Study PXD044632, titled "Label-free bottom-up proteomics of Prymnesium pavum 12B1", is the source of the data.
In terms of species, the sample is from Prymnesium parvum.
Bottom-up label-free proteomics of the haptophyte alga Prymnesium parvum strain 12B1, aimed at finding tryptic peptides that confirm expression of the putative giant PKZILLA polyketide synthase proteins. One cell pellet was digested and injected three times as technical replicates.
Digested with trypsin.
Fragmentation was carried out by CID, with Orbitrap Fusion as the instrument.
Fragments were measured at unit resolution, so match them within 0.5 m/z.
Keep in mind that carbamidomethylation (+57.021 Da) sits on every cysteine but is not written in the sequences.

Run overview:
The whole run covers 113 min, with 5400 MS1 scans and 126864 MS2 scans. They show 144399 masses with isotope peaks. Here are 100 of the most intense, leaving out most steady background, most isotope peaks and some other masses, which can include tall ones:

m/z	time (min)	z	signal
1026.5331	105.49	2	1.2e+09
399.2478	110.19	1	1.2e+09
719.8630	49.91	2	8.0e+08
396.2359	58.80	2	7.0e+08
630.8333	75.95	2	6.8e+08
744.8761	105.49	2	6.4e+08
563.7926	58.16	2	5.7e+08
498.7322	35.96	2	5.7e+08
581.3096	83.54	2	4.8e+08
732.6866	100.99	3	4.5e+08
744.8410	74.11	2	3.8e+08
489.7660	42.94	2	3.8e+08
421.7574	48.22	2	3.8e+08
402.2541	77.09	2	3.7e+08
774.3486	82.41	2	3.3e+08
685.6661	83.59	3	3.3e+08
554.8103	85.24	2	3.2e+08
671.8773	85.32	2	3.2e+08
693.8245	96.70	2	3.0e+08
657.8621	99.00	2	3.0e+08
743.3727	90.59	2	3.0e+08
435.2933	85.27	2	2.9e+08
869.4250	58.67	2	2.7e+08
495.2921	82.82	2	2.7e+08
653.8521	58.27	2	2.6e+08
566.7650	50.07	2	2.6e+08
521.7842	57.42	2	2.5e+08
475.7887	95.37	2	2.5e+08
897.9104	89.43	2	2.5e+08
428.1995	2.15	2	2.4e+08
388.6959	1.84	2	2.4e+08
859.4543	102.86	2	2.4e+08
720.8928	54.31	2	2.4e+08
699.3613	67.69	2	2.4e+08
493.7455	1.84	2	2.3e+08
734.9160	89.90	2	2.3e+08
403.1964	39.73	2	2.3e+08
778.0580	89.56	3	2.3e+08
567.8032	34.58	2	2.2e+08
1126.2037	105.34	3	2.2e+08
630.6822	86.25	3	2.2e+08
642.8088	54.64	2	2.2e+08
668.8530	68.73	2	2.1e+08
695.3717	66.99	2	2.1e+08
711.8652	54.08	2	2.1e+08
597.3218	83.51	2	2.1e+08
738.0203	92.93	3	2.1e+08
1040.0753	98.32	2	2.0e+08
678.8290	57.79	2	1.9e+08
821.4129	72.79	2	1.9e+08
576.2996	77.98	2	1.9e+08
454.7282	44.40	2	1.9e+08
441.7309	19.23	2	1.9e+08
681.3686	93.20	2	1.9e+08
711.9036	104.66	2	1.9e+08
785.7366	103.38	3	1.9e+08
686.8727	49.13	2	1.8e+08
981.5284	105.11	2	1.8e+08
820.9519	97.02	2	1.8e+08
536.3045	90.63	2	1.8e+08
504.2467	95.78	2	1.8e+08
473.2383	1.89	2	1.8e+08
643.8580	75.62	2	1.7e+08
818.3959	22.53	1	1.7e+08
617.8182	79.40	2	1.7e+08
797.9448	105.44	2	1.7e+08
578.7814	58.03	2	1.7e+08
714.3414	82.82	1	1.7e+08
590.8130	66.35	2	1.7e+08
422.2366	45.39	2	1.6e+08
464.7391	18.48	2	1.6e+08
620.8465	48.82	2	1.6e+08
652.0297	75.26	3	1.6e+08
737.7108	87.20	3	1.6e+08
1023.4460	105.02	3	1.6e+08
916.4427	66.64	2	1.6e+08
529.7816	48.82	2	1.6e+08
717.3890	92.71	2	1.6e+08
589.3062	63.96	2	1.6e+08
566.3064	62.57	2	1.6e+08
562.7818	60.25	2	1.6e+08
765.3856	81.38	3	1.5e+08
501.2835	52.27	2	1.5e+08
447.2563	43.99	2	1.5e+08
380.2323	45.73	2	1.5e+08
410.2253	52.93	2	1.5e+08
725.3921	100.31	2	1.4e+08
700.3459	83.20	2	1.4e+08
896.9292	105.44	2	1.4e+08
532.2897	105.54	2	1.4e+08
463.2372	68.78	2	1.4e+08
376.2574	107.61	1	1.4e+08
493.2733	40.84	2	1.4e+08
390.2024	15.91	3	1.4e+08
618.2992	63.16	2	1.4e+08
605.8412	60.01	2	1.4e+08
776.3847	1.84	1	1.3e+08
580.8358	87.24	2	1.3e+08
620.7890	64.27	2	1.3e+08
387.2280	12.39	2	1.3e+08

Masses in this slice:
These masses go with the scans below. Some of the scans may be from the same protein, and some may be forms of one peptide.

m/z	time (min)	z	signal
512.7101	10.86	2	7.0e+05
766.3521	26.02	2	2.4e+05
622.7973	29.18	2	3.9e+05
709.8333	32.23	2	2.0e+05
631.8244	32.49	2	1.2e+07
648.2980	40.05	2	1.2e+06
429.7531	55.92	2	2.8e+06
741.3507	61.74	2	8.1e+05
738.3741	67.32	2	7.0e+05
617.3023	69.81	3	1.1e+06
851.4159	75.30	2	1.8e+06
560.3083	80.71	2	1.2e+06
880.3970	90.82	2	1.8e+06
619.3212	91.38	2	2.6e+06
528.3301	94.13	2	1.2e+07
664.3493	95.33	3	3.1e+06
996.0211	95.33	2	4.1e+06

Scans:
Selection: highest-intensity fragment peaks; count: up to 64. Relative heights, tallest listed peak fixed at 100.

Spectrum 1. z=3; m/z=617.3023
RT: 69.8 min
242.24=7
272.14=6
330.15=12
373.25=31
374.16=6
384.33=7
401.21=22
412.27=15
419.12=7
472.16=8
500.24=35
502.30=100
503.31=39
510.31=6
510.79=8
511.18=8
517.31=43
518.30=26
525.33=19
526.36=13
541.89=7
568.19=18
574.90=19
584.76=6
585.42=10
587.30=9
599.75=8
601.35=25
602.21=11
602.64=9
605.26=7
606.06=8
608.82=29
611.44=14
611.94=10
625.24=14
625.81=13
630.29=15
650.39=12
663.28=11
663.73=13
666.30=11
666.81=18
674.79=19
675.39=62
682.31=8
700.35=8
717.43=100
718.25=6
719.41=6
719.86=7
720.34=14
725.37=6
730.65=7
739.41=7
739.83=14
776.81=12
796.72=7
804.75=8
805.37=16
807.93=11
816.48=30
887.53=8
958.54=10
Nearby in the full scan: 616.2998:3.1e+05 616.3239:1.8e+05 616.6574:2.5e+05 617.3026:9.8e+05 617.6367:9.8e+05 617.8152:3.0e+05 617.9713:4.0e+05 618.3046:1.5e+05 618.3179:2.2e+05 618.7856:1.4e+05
Hits:
#1 GALGLLGHGDENDVETPR [high, 99%]
Labelled peaks:
- y4, 502.30
- y4 iso1, 503.31
- y3, 373.25
- y5, 601.35
- y16+++, 574.90
- b14++, 674.79
- b6, 525.33
- y15++, 805.37
- b5, 412.27
- parent-H2O+++, 611.44
- b13++, 625.24
- b15++, 739.83
- y12++, 663.28
- y5 iso1, 602.21
- b11++, 510.79
- b3, 242.24
- y13++, 719.86
- y3 iso1, 374.16
- y2, 272.14

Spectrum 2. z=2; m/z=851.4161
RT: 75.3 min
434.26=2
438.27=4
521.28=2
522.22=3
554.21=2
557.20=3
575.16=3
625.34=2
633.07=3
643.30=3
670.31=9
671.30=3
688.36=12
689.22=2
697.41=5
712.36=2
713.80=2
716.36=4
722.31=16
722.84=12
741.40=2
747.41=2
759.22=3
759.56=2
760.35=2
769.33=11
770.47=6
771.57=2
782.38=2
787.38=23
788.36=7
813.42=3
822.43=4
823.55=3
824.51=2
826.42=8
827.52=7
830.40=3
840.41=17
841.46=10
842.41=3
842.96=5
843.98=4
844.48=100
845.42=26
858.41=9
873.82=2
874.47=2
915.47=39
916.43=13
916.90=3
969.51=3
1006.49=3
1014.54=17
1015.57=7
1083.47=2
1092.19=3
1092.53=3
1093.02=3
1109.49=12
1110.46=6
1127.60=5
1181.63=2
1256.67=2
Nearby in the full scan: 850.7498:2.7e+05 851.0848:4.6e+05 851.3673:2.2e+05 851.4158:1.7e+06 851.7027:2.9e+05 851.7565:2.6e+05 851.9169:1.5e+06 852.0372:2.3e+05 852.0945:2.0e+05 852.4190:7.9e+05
Hits:
#1 SQTEEIVAPPESTWK [high, 99%]
Labelled peaks:
- y7, 844.48
- y8, 915.47
- y7 iso1, 845.42
- b7, 787.38
- y9, 1014.54
- b8-H2O, 840.41
- y8 iso1, 916.43
- b6, 688.36
- b7-H2O, 769.33
- b8-H2O iso1, 841.46
- b8, 858.41
- b6-H2O, 670.31
- y7-H2O, 826.42
- y9 iso1, 1015.57
- b7 iso1, 788.36
- y10, 1127.60
- b5-H2O, 557.20
- a8, 830.40
- b5, 575.16
- b11, 1181.63
- y6, 747.41
- b6 iso1, 689.22
- y11, 1256.67
- y4, 521.28
- y3, 434.26

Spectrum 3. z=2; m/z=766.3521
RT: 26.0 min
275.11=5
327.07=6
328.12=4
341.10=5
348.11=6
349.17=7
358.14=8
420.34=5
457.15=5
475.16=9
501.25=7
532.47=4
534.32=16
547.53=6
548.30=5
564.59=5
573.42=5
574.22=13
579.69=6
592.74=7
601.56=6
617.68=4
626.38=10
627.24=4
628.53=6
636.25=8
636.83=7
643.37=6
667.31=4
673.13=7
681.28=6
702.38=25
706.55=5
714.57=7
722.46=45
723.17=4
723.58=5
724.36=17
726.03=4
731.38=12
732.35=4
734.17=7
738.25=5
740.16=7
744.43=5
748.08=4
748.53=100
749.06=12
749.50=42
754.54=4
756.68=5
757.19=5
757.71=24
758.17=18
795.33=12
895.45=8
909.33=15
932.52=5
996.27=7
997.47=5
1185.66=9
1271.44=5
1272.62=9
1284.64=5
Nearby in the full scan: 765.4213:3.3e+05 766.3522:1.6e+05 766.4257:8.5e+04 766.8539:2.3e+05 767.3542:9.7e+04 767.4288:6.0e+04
Hits:
#1 FLSSTSNNM[Oxidation]QGTTK [fairly high, 90%]
Labelled peaks:
- parent-NH3++, 758.17
- y5, 534.32
- y8, 909.33
- y7, 795.33
- y12++, 636.25
- y3, 349.17
- y11++, 592.74
- y6, 681.28
- b3, 348.11
- b12, 1284.64
- y12, 1271.44

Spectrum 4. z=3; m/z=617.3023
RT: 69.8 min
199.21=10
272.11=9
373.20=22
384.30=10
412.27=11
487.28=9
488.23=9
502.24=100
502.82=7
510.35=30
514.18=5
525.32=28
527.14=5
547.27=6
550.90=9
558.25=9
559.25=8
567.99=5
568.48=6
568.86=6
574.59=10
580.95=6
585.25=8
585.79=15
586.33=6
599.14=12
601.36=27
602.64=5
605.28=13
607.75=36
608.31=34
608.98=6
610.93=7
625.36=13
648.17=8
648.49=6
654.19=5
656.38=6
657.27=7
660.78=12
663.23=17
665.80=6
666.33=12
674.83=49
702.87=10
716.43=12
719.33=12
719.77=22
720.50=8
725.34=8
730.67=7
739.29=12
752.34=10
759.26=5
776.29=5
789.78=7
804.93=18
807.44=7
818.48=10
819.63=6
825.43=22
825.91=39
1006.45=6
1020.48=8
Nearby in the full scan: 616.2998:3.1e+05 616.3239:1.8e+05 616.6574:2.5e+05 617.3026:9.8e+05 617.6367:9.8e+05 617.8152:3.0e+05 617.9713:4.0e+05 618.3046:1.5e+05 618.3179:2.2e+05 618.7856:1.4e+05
Same precursor as scan 1 and at about the same time. Shared peaks include scan 1's b14++, y2, y3, y4, y5, y12++, y13++ and y15++.
Hits:
#1 GALGLLGHGDENDVETPR [high, 99%]
Labelled peaks:
- y4, 502.24
- b14++, 674.83
- b6, 525.32
- y5, 601.36
- y13++, 719.77
- y3, 373.20
- y15++, 804.93
- y12++, 663.23
- b13++, 625.36
- b15++, 739.29
- b8, 719.33
- y6, 716.43
- b5, 412.27
- a5, 384.30
- y2, 272.11
- b11, 1020.48
- b16++, 789.78
- b14-H2O++, 665.80
- b12++, 567.99

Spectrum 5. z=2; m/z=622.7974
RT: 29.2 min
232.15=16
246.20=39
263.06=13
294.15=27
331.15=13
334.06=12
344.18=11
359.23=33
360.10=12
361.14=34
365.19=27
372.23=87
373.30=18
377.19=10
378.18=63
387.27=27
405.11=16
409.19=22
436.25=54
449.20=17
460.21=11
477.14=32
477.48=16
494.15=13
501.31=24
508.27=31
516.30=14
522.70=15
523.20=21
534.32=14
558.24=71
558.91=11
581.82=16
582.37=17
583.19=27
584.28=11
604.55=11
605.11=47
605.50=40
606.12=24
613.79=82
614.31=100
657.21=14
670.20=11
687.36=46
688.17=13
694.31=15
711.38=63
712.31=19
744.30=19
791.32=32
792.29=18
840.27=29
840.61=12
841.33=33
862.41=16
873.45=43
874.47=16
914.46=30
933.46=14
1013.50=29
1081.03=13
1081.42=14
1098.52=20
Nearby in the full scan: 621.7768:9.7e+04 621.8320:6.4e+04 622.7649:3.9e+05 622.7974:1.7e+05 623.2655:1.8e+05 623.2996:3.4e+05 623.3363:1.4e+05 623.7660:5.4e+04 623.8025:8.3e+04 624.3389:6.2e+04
Hits:
#1 ACVEQVGEPQK [high, 99%]
Labelled peaks:
- y3, 372.23
- parent-H2O++, 613.79
- y5, 558.24
- b6, 687.36
- b8, 873.45
- y8, 914.46
- y9, 1013.50
- y4, 501.31
- b10, 1098.52
- b7, 744.30
- y3 iso1, 373.30
- b8 iso1, 874.47
- b2, 232.15
- b10-NH3, 1081.42
- b6 iso1, 688.17
- b3, 331.15
- b6-NH3, 670.20
- b4, 460.21

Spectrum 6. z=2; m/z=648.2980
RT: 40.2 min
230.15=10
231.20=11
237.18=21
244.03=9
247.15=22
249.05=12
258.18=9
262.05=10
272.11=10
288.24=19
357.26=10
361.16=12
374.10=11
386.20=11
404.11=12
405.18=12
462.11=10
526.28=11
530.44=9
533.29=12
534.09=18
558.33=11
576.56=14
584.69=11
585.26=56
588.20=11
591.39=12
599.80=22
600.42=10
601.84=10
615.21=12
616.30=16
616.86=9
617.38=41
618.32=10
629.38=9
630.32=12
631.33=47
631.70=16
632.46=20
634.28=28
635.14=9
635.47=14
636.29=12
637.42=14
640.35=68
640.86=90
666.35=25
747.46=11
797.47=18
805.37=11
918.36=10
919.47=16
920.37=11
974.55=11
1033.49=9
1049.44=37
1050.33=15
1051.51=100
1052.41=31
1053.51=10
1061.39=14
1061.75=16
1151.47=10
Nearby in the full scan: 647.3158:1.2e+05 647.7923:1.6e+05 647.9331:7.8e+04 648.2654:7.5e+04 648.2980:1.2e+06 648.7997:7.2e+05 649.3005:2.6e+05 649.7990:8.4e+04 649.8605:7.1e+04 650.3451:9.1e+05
Hits: no reliable match

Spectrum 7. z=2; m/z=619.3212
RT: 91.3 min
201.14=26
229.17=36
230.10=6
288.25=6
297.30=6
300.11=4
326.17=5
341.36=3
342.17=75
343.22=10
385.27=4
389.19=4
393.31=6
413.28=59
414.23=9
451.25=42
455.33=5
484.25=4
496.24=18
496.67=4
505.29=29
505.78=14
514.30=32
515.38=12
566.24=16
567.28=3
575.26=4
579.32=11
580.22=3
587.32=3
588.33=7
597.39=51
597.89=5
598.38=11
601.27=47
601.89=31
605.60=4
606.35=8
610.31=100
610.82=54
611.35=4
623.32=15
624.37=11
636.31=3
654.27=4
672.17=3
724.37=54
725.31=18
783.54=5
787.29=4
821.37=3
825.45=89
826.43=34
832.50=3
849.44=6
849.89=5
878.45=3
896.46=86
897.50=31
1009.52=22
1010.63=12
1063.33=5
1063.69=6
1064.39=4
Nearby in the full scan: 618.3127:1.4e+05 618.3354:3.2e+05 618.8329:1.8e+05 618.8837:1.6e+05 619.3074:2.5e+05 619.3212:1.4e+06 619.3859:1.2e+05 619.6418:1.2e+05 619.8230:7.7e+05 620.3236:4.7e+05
Hits:
#1 DLLATTGDYLR [high, 99%]
Labelled peaks:
- parent-H2O++, 610.31
- y7, 825.45
- y8, 896.46
- b3, 342.17
- b4, 413.28
- y6, 724.37
- y3, 451.25
- b2, 229.17
- y7 iso1, 826.43
- b5, 514.30
- y8 iso1, 897.50
- y9++, 505.29
- a2, 201.14
- y9, 1009.52
- y6 iso1, 725.31
- b5-H2O, 496.24
- y4, 566.24
- y5, 623.32
- b5 iso1, 515.38
- y9 iso1, 1010.63
- b4 iso1, 414.23
- y5-NH3, 606.35
- b10, 1063.69
- y2, 288.25
- b8, 787.29
- a4, 385.27
- b7-H2O, 654.27
- y8-H2O, 878.45
- y4 iso1, 567.28
- a6, 587.32

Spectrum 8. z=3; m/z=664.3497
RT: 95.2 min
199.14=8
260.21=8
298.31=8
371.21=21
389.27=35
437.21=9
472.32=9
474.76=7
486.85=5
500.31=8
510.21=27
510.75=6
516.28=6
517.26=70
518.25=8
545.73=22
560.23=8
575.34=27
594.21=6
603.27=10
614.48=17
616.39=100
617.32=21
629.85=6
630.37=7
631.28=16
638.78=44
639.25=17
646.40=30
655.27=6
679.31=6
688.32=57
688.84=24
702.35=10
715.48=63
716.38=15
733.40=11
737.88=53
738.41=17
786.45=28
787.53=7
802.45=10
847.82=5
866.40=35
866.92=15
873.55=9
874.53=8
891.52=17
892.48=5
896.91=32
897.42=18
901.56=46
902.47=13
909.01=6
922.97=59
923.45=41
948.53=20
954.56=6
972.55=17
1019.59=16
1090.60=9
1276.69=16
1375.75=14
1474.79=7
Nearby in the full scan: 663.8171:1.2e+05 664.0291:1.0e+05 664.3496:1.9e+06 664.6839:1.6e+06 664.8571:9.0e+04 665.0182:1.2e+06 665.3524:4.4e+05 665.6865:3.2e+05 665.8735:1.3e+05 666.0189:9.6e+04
Hits:
#1 VVVNYASSAGAADAVVQEIK [high, 99%]
Labelled peaks:
- y5, 616.39
- y4, 517.26
- y6, 715.48
- b19++, 922.97
- b15++, 688.32
- b16++, 737.88
- y8, 901.56
- b14++, 638.78
- b18++, 866.40
- y3, 389.27
- y18++, 896.91
- b6, 646.40
- y7, 786.45
- b5, 575.34
- b11++, 510.21
- b12++, 545.73
- y5 iso1, 617.32
- y3-H2O, 371.21
- b10, 948.53
- b9, 891.52
- y9, 972.55
- b11, 1019.59
- b14, 1276.69
- b15, 1375.75
- y8 iso1, 902.47
- b7, 733.40
- b13++, 603.27
- b9-H2O, 873.55
- b12, 1090.60
- y2, 260.21
- b3, 298.31
- b2, 199.14
- y4-NH3, 500.31
- y4 iso1, 518.25
- b10++, 474.76
- y7 iso1, 787.53
- b16, 1474.79
- b15-H2O++, 679.31
- y9-H2O, 954.56
- b9 iso1, 892.48
- y9++, 486.85

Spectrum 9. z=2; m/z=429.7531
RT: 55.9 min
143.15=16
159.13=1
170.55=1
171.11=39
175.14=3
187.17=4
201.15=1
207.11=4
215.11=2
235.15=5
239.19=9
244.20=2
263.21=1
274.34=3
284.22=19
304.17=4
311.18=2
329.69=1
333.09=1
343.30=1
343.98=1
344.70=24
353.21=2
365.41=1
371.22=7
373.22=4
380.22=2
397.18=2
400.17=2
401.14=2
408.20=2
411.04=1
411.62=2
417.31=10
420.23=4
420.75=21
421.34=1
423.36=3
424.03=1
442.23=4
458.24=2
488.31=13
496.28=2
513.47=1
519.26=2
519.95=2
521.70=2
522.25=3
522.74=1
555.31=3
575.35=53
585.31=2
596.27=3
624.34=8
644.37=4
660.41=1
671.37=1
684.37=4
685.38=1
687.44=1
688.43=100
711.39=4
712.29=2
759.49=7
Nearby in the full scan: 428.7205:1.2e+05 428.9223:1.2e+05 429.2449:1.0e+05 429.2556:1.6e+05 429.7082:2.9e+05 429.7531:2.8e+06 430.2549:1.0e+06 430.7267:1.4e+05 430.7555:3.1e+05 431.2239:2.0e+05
Hits:
#1 AVLSALER [fairly high, 90%]
Labelled peaks:
- y6, 688.43
- y5, 575.35
- b2, 171.11
- y6++, 344.70
- parent-H2O++, 420.75
- b3, 284.22
- a2, 143.15
- y4, 488.31
- y3, 417.31
- b4, 371.22
- b7, 684.37
- y2, 304.17
- b5, 442.23
- y1, 175.14
- b6, 555.31
- b7 iso1, 685.38

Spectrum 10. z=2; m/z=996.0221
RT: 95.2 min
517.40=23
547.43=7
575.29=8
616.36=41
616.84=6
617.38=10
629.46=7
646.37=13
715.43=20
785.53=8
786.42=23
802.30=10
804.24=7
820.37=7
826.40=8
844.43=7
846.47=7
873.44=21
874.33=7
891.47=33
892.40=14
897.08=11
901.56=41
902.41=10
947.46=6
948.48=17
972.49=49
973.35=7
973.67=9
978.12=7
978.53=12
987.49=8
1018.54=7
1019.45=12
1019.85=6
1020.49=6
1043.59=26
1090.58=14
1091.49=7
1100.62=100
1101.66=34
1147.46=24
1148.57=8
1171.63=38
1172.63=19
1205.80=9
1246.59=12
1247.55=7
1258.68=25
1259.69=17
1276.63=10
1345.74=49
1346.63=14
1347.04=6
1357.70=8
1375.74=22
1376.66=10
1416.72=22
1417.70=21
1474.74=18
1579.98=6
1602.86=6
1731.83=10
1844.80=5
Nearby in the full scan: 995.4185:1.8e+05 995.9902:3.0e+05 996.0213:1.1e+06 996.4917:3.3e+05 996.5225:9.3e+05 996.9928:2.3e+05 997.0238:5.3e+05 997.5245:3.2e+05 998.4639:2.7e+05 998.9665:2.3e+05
The same neutral mass as scan 8, in a different charge state and at about the same time. Shared peaks include that scan's b15, b16, y4, y5, y7, y8, y9 and y18++.
Hits:
#1 VVVNYASSAGAADAVVQEIK [high, 99%]
Labelled peaks:
- y11, 1100.62
- y14, 1345.74
- y9, 972.49
- y5, 616.36
- y8, 901.56
- y12, 1171.63
- y11 iso1, 1101.66
- b9, 891.47
- y10, 1043.59
- y13, 1258.68
- y4, 517.40
- y7, 786.42
- b15, 1375.74
- y15, 1416.72
- b9-H2O, 873.44
- y15 iso1, 1417.70
- y6 or b7-H2O, 715.43
- y12 iso1, 1172.63
- b16, 1474.74
- b10, 948.48
- y13 iso1, 1259.69
- b9 iso1, 892.40
- b12, 1090.58
- y14 iso1, 1346.63
- b6, 646.37
- b11, 1019.45
- y18++, 897.08
- b8-H2O, 802.30
- b14, 1276.63
- y8 iso1, 902.41
- b15 iso1, 1376.66
- b18, 1731.83
- b15-H2O, 1357.70
- b5, 575.29
- b6-NH3, 629.46
- y9 iso1, 973.35
- a5, 547.43
- b8, 820.37
- b12 iso1, 1091.49
- y16, 1579.98
- b17, 1602.86

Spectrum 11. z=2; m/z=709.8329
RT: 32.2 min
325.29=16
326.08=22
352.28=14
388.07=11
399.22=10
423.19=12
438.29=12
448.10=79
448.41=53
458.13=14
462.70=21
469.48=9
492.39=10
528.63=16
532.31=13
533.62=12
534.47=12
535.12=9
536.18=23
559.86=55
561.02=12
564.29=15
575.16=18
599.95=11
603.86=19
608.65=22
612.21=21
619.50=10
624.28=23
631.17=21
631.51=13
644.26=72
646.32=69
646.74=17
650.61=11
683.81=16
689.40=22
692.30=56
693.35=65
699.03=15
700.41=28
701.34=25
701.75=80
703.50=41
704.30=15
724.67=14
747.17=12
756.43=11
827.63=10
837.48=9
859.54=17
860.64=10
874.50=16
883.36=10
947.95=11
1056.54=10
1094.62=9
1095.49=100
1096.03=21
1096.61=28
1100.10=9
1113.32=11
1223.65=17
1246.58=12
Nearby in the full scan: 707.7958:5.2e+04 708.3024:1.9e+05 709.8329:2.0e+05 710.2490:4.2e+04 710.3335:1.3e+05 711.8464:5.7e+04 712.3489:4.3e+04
Hits: unknown

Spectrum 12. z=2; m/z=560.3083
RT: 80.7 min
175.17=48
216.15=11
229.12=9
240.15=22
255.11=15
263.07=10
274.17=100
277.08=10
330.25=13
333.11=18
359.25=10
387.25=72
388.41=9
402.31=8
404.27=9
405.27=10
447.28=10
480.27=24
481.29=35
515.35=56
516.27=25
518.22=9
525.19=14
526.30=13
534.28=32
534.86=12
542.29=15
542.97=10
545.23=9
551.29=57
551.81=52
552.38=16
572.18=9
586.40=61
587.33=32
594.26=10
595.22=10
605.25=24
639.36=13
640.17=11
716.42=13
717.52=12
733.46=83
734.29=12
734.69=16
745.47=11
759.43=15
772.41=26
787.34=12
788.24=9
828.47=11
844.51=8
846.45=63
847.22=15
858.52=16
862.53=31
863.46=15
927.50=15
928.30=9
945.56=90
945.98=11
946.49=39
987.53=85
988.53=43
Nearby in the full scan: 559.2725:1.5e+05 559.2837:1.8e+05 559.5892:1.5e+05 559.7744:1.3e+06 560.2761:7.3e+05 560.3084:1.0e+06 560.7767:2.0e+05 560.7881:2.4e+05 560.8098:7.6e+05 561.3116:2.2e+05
Hits:
#1 GTVEFAQLVR [high, 99%]
Labelled peaks:
- y2, 274.17
- b9, 945.56
- y6, 733.46
- y3 or b4, 387.25
- b8, 846.45
- y5, 586.40
- parent-H2O++, 551.29
- y4, 515.35
- y1, 175.17
- y8++, 481.29
- b5, 534.28
- y7, 862.53
- b6, 605.25
- b3-H2O, 240.15
- b9-H2O, 927.50
- y7 iso1, 863.46
- y6-NH3 or b7-NH3, 716.42
- y6 iso1, 734.29
- b8-H2O, 828.47
- a4, 359.25
- b9-H2O iso1, 928.30
- y7-H2O, 844.51

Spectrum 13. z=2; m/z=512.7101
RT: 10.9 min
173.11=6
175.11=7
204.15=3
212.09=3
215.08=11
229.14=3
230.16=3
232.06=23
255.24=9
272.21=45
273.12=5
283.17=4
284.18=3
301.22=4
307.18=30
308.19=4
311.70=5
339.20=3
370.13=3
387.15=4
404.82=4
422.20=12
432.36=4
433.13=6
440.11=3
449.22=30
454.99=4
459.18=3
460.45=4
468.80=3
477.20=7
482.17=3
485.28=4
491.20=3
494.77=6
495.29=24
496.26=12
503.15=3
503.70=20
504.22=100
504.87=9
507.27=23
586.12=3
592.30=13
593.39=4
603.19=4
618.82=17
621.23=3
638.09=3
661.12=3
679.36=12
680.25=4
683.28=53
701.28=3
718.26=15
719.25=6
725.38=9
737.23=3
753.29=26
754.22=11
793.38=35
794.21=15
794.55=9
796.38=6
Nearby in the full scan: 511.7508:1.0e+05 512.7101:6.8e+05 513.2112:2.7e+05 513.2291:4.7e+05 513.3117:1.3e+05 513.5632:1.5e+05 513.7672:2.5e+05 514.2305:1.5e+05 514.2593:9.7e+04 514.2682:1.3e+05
Hits:
#1 ACNSGLDCK [high, 99%]
Labelled peaks:
- y7, 793.38
- y2, 307.18
- b2, 232.06
- parent-H2O++, 503.70
- b7, 718.26
- y7 iso1, 794.21
- y5, 592.30
- y3, 422.20
- y6, 679.36
- b2-NH3, 215.08
- b4, 433.13
- b7 iso1, 719.25
- y5 iso1, 593.39
- y6 iso1, 680.25
- b6, 603.19
- b7-NH3, 701.28
- a2, 204.15

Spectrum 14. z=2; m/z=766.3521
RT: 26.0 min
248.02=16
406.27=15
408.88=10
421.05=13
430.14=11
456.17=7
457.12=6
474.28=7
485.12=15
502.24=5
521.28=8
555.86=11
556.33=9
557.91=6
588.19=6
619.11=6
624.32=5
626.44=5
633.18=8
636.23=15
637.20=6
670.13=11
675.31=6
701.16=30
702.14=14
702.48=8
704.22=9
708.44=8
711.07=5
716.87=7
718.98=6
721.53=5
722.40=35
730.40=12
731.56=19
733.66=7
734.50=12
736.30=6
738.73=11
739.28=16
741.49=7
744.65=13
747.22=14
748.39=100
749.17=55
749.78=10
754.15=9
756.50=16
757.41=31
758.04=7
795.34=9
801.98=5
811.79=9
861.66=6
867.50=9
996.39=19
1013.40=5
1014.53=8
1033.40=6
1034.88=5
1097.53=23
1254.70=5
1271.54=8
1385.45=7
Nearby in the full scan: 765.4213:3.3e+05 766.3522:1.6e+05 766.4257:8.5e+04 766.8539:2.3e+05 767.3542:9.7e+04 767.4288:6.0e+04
Same precursor as scan 3 and at about the same time. The peaks in common include that scan's y7, y12 and y12++.
Hits:
#1 FLSSTSNNM[Oxidation]QGTTK [high, 99%]
Labelled peaks:
- parent-H2O++, 757.41
- y10, 1097.53
- y9, 996.39
- y2, 248.02
- y12++, 636.23
- y4, 406.27
- y7, 795.34
- y12, 1271.54
- b13, 1385.45

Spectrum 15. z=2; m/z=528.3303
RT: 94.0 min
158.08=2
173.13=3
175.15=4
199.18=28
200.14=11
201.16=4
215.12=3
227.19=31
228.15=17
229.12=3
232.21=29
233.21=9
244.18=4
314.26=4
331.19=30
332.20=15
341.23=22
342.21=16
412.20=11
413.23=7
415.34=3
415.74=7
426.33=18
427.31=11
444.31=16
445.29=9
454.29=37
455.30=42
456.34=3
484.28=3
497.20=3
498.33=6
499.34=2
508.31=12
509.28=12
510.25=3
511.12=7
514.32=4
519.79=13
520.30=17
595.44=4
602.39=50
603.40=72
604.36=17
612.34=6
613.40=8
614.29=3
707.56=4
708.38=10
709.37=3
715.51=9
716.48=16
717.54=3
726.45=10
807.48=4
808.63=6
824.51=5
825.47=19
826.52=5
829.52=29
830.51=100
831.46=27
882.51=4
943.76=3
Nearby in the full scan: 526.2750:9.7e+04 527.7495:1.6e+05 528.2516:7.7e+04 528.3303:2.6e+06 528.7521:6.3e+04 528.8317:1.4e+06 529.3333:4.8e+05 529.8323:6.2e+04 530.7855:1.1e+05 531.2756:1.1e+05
Hits:
#1 IINIASIVGR [high, 99%]
Labelled peaks:
- y6, 602.39
- b4, 454.29
- b2, 227.19
- y3, 331.19
- y2, 232.21
- y8, 829.52
- a2, 199.18
- b3, 341.23
- a4 or y4-H2O, 426.33
- y4, 444.31
- b5-NH3, 508.31
- b7-NH3, 708.38
- y7, 715.51
- b6, 612.34
- b8, 824.51
- y1, 175.15
- y3-NH3, 314.26
- y5-NH3, 514.32
- b7-H2O, 707.56
- b8-NH3, 807.48
- b6-NH3, 595.44
- y8++, 415.34
- b7-NH3 iso1, 709.37
- y2-NH3, 215.12
- y1-NH3, 158.08

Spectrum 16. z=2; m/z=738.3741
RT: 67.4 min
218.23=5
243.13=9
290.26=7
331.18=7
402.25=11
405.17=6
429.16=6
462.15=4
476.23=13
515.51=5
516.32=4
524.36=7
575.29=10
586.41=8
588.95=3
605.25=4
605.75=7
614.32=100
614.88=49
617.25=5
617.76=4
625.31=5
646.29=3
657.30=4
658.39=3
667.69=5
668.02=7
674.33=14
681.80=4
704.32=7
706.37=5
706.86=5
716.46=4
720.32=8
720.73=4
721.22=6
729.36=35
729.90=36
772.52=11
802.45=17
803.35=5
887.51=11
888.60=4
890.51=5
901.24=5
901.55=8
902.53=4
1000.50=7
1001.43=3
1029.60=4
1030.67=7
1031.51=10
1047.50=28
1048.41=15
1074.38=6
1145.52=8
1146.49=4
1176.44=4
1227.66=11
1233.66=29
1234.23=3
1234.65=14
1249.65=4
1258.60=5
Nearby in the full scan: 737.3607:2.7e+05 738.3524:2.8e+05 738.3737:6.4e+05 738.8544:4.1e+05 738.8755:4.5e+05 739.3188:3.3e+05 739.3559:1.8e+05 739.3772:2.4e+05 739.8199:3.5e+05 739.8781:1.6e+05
Hits:
#1 FTPTQVQVVADDR [high, 99%]
Labelled peaks:
- y11++, 614.32
- parent-H2O++, 729.36
- y7 or b7, 802.45
- y6 or b6, 674.33
- y4, 476.23
- y11, 1227.66
- y5 or b5, 575.29
- y8 or b8, 901.55
- b9, 1000.50
- y2, 290.26
- b4-H2O, 429.16
- y3, 405.17
- y9, 1029.60
- b9 iso1, 1001.43

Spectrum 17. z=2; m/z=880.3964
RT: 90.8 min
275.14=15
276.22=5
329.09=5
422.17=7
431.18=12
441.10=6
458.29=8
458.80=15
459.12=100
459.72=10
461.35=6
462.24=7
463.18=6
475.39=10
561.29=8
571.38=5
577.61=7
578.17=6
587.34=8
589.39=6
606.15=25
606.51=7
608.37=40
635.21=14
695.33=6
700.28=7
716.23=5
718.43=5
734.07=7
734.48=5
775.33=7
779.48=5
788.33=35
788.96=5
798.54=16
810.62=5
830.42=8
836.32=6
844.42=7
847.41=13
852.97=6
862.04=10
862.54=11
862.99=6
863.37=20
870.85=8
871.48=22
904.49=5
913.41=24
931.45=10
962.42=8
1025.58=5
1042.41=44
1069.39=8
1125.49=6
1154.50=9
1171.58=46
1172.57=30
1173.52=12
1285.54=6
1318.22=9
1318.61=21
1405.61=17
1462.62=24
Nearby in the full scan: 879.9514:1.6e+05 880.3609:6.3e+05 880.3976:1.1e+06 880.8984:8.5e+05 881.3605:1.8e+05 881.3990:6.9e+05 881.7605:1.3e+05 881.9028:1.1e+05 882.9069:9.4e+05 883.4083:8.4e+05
Hits:
#1 LAIGSFEEDYCNSVR [high, 99%]
Labelled peaks:
- y9, 1171.58
- y8, 1042.41
- y13++, 788.33
- y9 iso1, 1172.57
- y12, 1462.62
- y7, 913.41
- parent-H2O++, 871.48
- y10, 1318.61
- y11, 1405.61
- y6, 798.54
- y5, 635.21
- b8, 847.41
- y4, 475.39
- y9-NH3, 1154.50
- a6, 561.29
- y4-NH3, 458.29
- b9, 962.42
- b7-H2O, 700.28
- b10, 1125.49
- b6, 589.39
- b11, 1285.54
- b6-H2O, 571.38
- y8-NH3, 1025.58
- b7, 718.43

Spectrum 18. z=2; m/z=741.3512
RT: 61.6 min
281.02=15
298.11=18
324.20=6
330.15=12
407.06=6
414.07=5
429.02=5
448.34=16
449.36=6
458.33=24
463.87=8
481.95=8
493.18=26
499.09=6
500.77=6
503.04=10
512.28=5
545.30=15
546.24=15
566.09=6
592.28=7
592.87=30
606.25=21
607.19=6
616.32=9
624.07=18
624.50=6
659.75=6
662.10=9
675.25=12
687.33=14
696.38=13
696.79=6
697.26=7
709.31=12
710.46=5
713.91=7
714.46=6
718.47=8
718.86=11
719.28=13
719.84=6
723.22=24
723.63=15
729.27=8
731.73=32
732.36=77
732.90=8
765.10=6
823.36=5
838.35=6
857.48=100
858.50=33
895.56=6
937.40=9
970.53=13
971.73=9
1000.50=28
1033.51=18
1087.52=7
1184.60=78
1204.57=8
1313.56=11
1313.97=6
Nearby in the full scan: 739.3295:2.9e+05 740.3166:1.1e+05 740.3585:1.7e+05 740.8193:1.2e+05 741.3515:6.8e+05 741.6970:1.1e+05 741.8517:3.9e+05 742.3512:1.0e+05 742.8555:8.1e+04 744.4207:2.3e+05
Hits:
#1 APEPSPSEAASPWR [high, 99%]
Labelled peaks:
- y11, 1184.60
- parent-H2O++, 732.36
- y11++, 592.87
- y9, 1000.50
- y3, 458.33
- b3, 298.11
- y4, 545.30
- y6, 687.33
- y12, 1313.56
- b10, 937.40
- y5, 616.32
- y10, 1087.52
- a9, 838.35
- y9++, 500.77

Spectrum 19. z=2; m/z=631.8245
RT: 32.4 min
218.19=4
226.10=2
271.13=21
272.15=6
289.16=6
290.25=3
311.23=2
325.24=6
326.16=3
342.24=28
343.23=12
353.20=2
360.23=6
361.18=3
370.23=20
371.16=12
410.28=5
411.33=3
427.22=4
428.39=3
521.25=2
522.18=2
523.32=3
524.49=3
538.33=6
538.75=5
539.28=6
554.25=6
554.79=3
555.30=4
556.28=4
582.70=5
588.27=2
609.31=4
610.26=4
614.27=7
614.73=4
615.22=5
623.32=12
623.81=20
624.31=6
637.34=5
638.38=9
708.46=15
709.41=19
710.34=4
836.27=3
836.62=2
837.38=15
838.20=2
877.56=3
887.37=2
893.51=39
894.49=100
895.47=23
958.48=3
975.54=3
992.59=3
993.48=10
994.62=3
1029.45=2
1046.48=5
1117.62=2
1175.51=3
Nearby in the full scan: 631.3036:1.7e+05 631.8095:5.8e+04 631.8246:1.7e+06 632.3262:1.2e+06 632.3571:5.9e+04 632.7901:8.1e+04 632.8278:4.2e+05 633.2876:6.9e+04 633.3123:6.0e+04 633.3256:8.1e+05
Hits:
#1 VGNVGQANYAAAK [high, 99%]
Labelled peaks:
- y9, 893.51
- a4 or y4-H2O, 342.24
- b3, 271.13
- b4, 370.23
- parent-NH3++, 623.81
- y7, 708.46
- y3, 289.16
- y4, 360.23
- b6-NH3, 538.33
- y6, 637.34
- b5-NH3, 410.28
- b6, 555.30
- y2, 218.19
- b7-NH3, 609.31
- b5, 427.22
- y5, 523.32
- y10-NH3, 975.54
- y10, 992.59
- b4-NH3, 353.20

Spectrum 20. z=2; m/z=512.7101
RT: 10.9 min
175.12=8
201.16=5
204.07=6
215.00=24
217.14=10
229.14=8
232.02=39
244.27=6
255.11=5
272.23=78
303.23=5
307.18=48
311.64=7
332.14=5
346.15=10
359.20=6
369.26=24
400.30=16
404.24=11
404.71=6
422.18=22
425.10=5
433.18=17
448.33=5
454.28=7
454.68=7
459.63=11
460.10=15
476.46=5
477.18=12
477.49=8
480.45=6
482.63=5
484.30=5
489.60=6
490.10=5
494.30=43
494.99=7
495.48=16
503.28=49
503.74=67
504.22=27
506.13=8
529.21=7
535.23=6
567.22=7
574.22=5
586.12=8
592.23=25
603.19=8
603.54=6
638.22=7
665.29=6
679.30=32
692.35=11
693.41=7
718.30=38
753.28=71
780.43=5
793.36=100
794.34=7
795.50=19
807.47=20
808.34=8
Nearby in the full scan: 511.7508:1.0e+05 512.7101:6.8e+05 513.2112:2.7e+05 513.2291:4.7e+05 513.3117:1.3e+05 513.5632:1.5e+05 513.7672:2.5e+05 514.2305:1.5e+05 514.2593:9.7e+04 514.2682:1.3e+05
Same precursor as scan 13 and at about the same time. The peaks in common include scan 13's b4, b6, b7, y2, y3, y5, y6 and y7.
Hits:
#1 ACNSGLDCK [high, 99%]
Labelled peaks:
- y7, 793.36
- parent-H2O++, 503.74
- y2, 307.18
- b2, 232.02
- b7, 718.30
- y6, 679.30
- y5, 592.23
- y3, 422.18
- b4, 433.18
- y8++, 477.18
- y3-H2O, 404.24
- b3, 346.15
- b6, 603.19
- y7 iso1, 794.34
- a2, 204.07
- y4, 535.23
- b5, 490.10
- y5-H2O, 574.22

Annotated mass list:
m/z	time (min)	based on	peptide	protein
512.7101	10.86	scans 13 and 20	ACNSGLDCK	Nucleotide-diphospho-sugar transferase domain-containing protein (A0AB34JWW4)
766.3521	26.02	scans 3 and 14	FLSSTSNNM[Oxidation]QGTTK	Uncharacterized protein (A0AB34IJI3)
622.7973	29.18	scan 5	ACVEQVGEPQK	Protein farnesyltransferase/geranylgeranyltransferase type-1 subunit alpha (A0AB34JPG4)
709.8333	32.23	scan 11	not assigned	-
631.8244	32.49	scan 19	VGNVGQANYAAAK	3-oxoacyl-[acyl-carrier-protein] reductase (A0AB34JHM0)
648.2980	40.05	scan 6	not assigned	-
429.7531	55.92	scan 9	AVLSALER	Nucleotide-diphospho-sugar transferase domain-containing protein (A0AB34JWW4)
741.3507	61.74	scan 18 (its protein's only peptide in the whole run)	APEPSPSEAASPWR	Major facilitator superfamily (MFS) profile domain-containing protein (A0AB34JUV3) (rests on one peptide)
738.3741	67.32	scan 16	FTPTQVQVVADDR	Uncharacterized protein (A0AB34J8F7)
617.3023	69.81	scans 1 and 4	GALGLLGHGDENDVETPR	Uncharacterized protein (A0AB34J8F7)
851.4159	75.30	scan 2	SQTEEIVAPPESTWK	Uncharacterized protein (A0AB34JB72)
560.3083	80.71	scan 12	GTVEFAQLVR	Nucleotide-diphospho-sugar transferase domain-containing protein (A0AB34JWW4)
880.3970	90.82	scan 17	LAIGSFEEDYCNSVR	Uncharacterized protein (A0AB34IJX4)
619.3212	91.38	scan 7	DLLATTGDYLR	Uncharacterized protein (A0AB34IJX4)
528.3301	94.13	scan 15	IINIASIVGR	3-oxoacyl-[acyl-carrier-protein] reductase (A0AB34JHM0)
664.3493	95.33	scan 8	VVVNYASSAGAADAVVQEIK	3-oxoacyl-[acyl-carrier-protein] reductase (A0AB34JHM0)
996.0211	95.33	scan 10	VVVNYASSAGAADAVVQEIK	3-oxoacyl-[acyl-carrier-protein] reductase (A0AB34JHM0)

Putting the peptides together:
- Scans 1, 4 and 16: 2 peptides of Uncharacterized protein (AB1Y20_002256, A0AB34J8F7). These scans cover residues 56-73 and 297-309 of its 525 residues.
- Scans 7 and 17: 2 peptides of Uncharacterized protein (AB1Y20_012623, A0AB34IJX4). These scans cover residues 34-48 and 86-96 of its 334 residues.
- Scans 8, 10, 15 and 19: 3 peptides of 3-oxoacyl-[acyl-carrier-protein] reductase (AB1Y20_021028, A0AB34JHM0). These scans cover residues 65-84 and 178-200 of its 292 residues.
- Scans 9, 12, 13 and 20: 3 peptides of Nucleotide-diphospho-sugar transferase domain-containing protein (AB1Y20_020431, A0AB34JWW4). These scans cover residues 192-201, 206-213 and 291-299 of its 496 residues.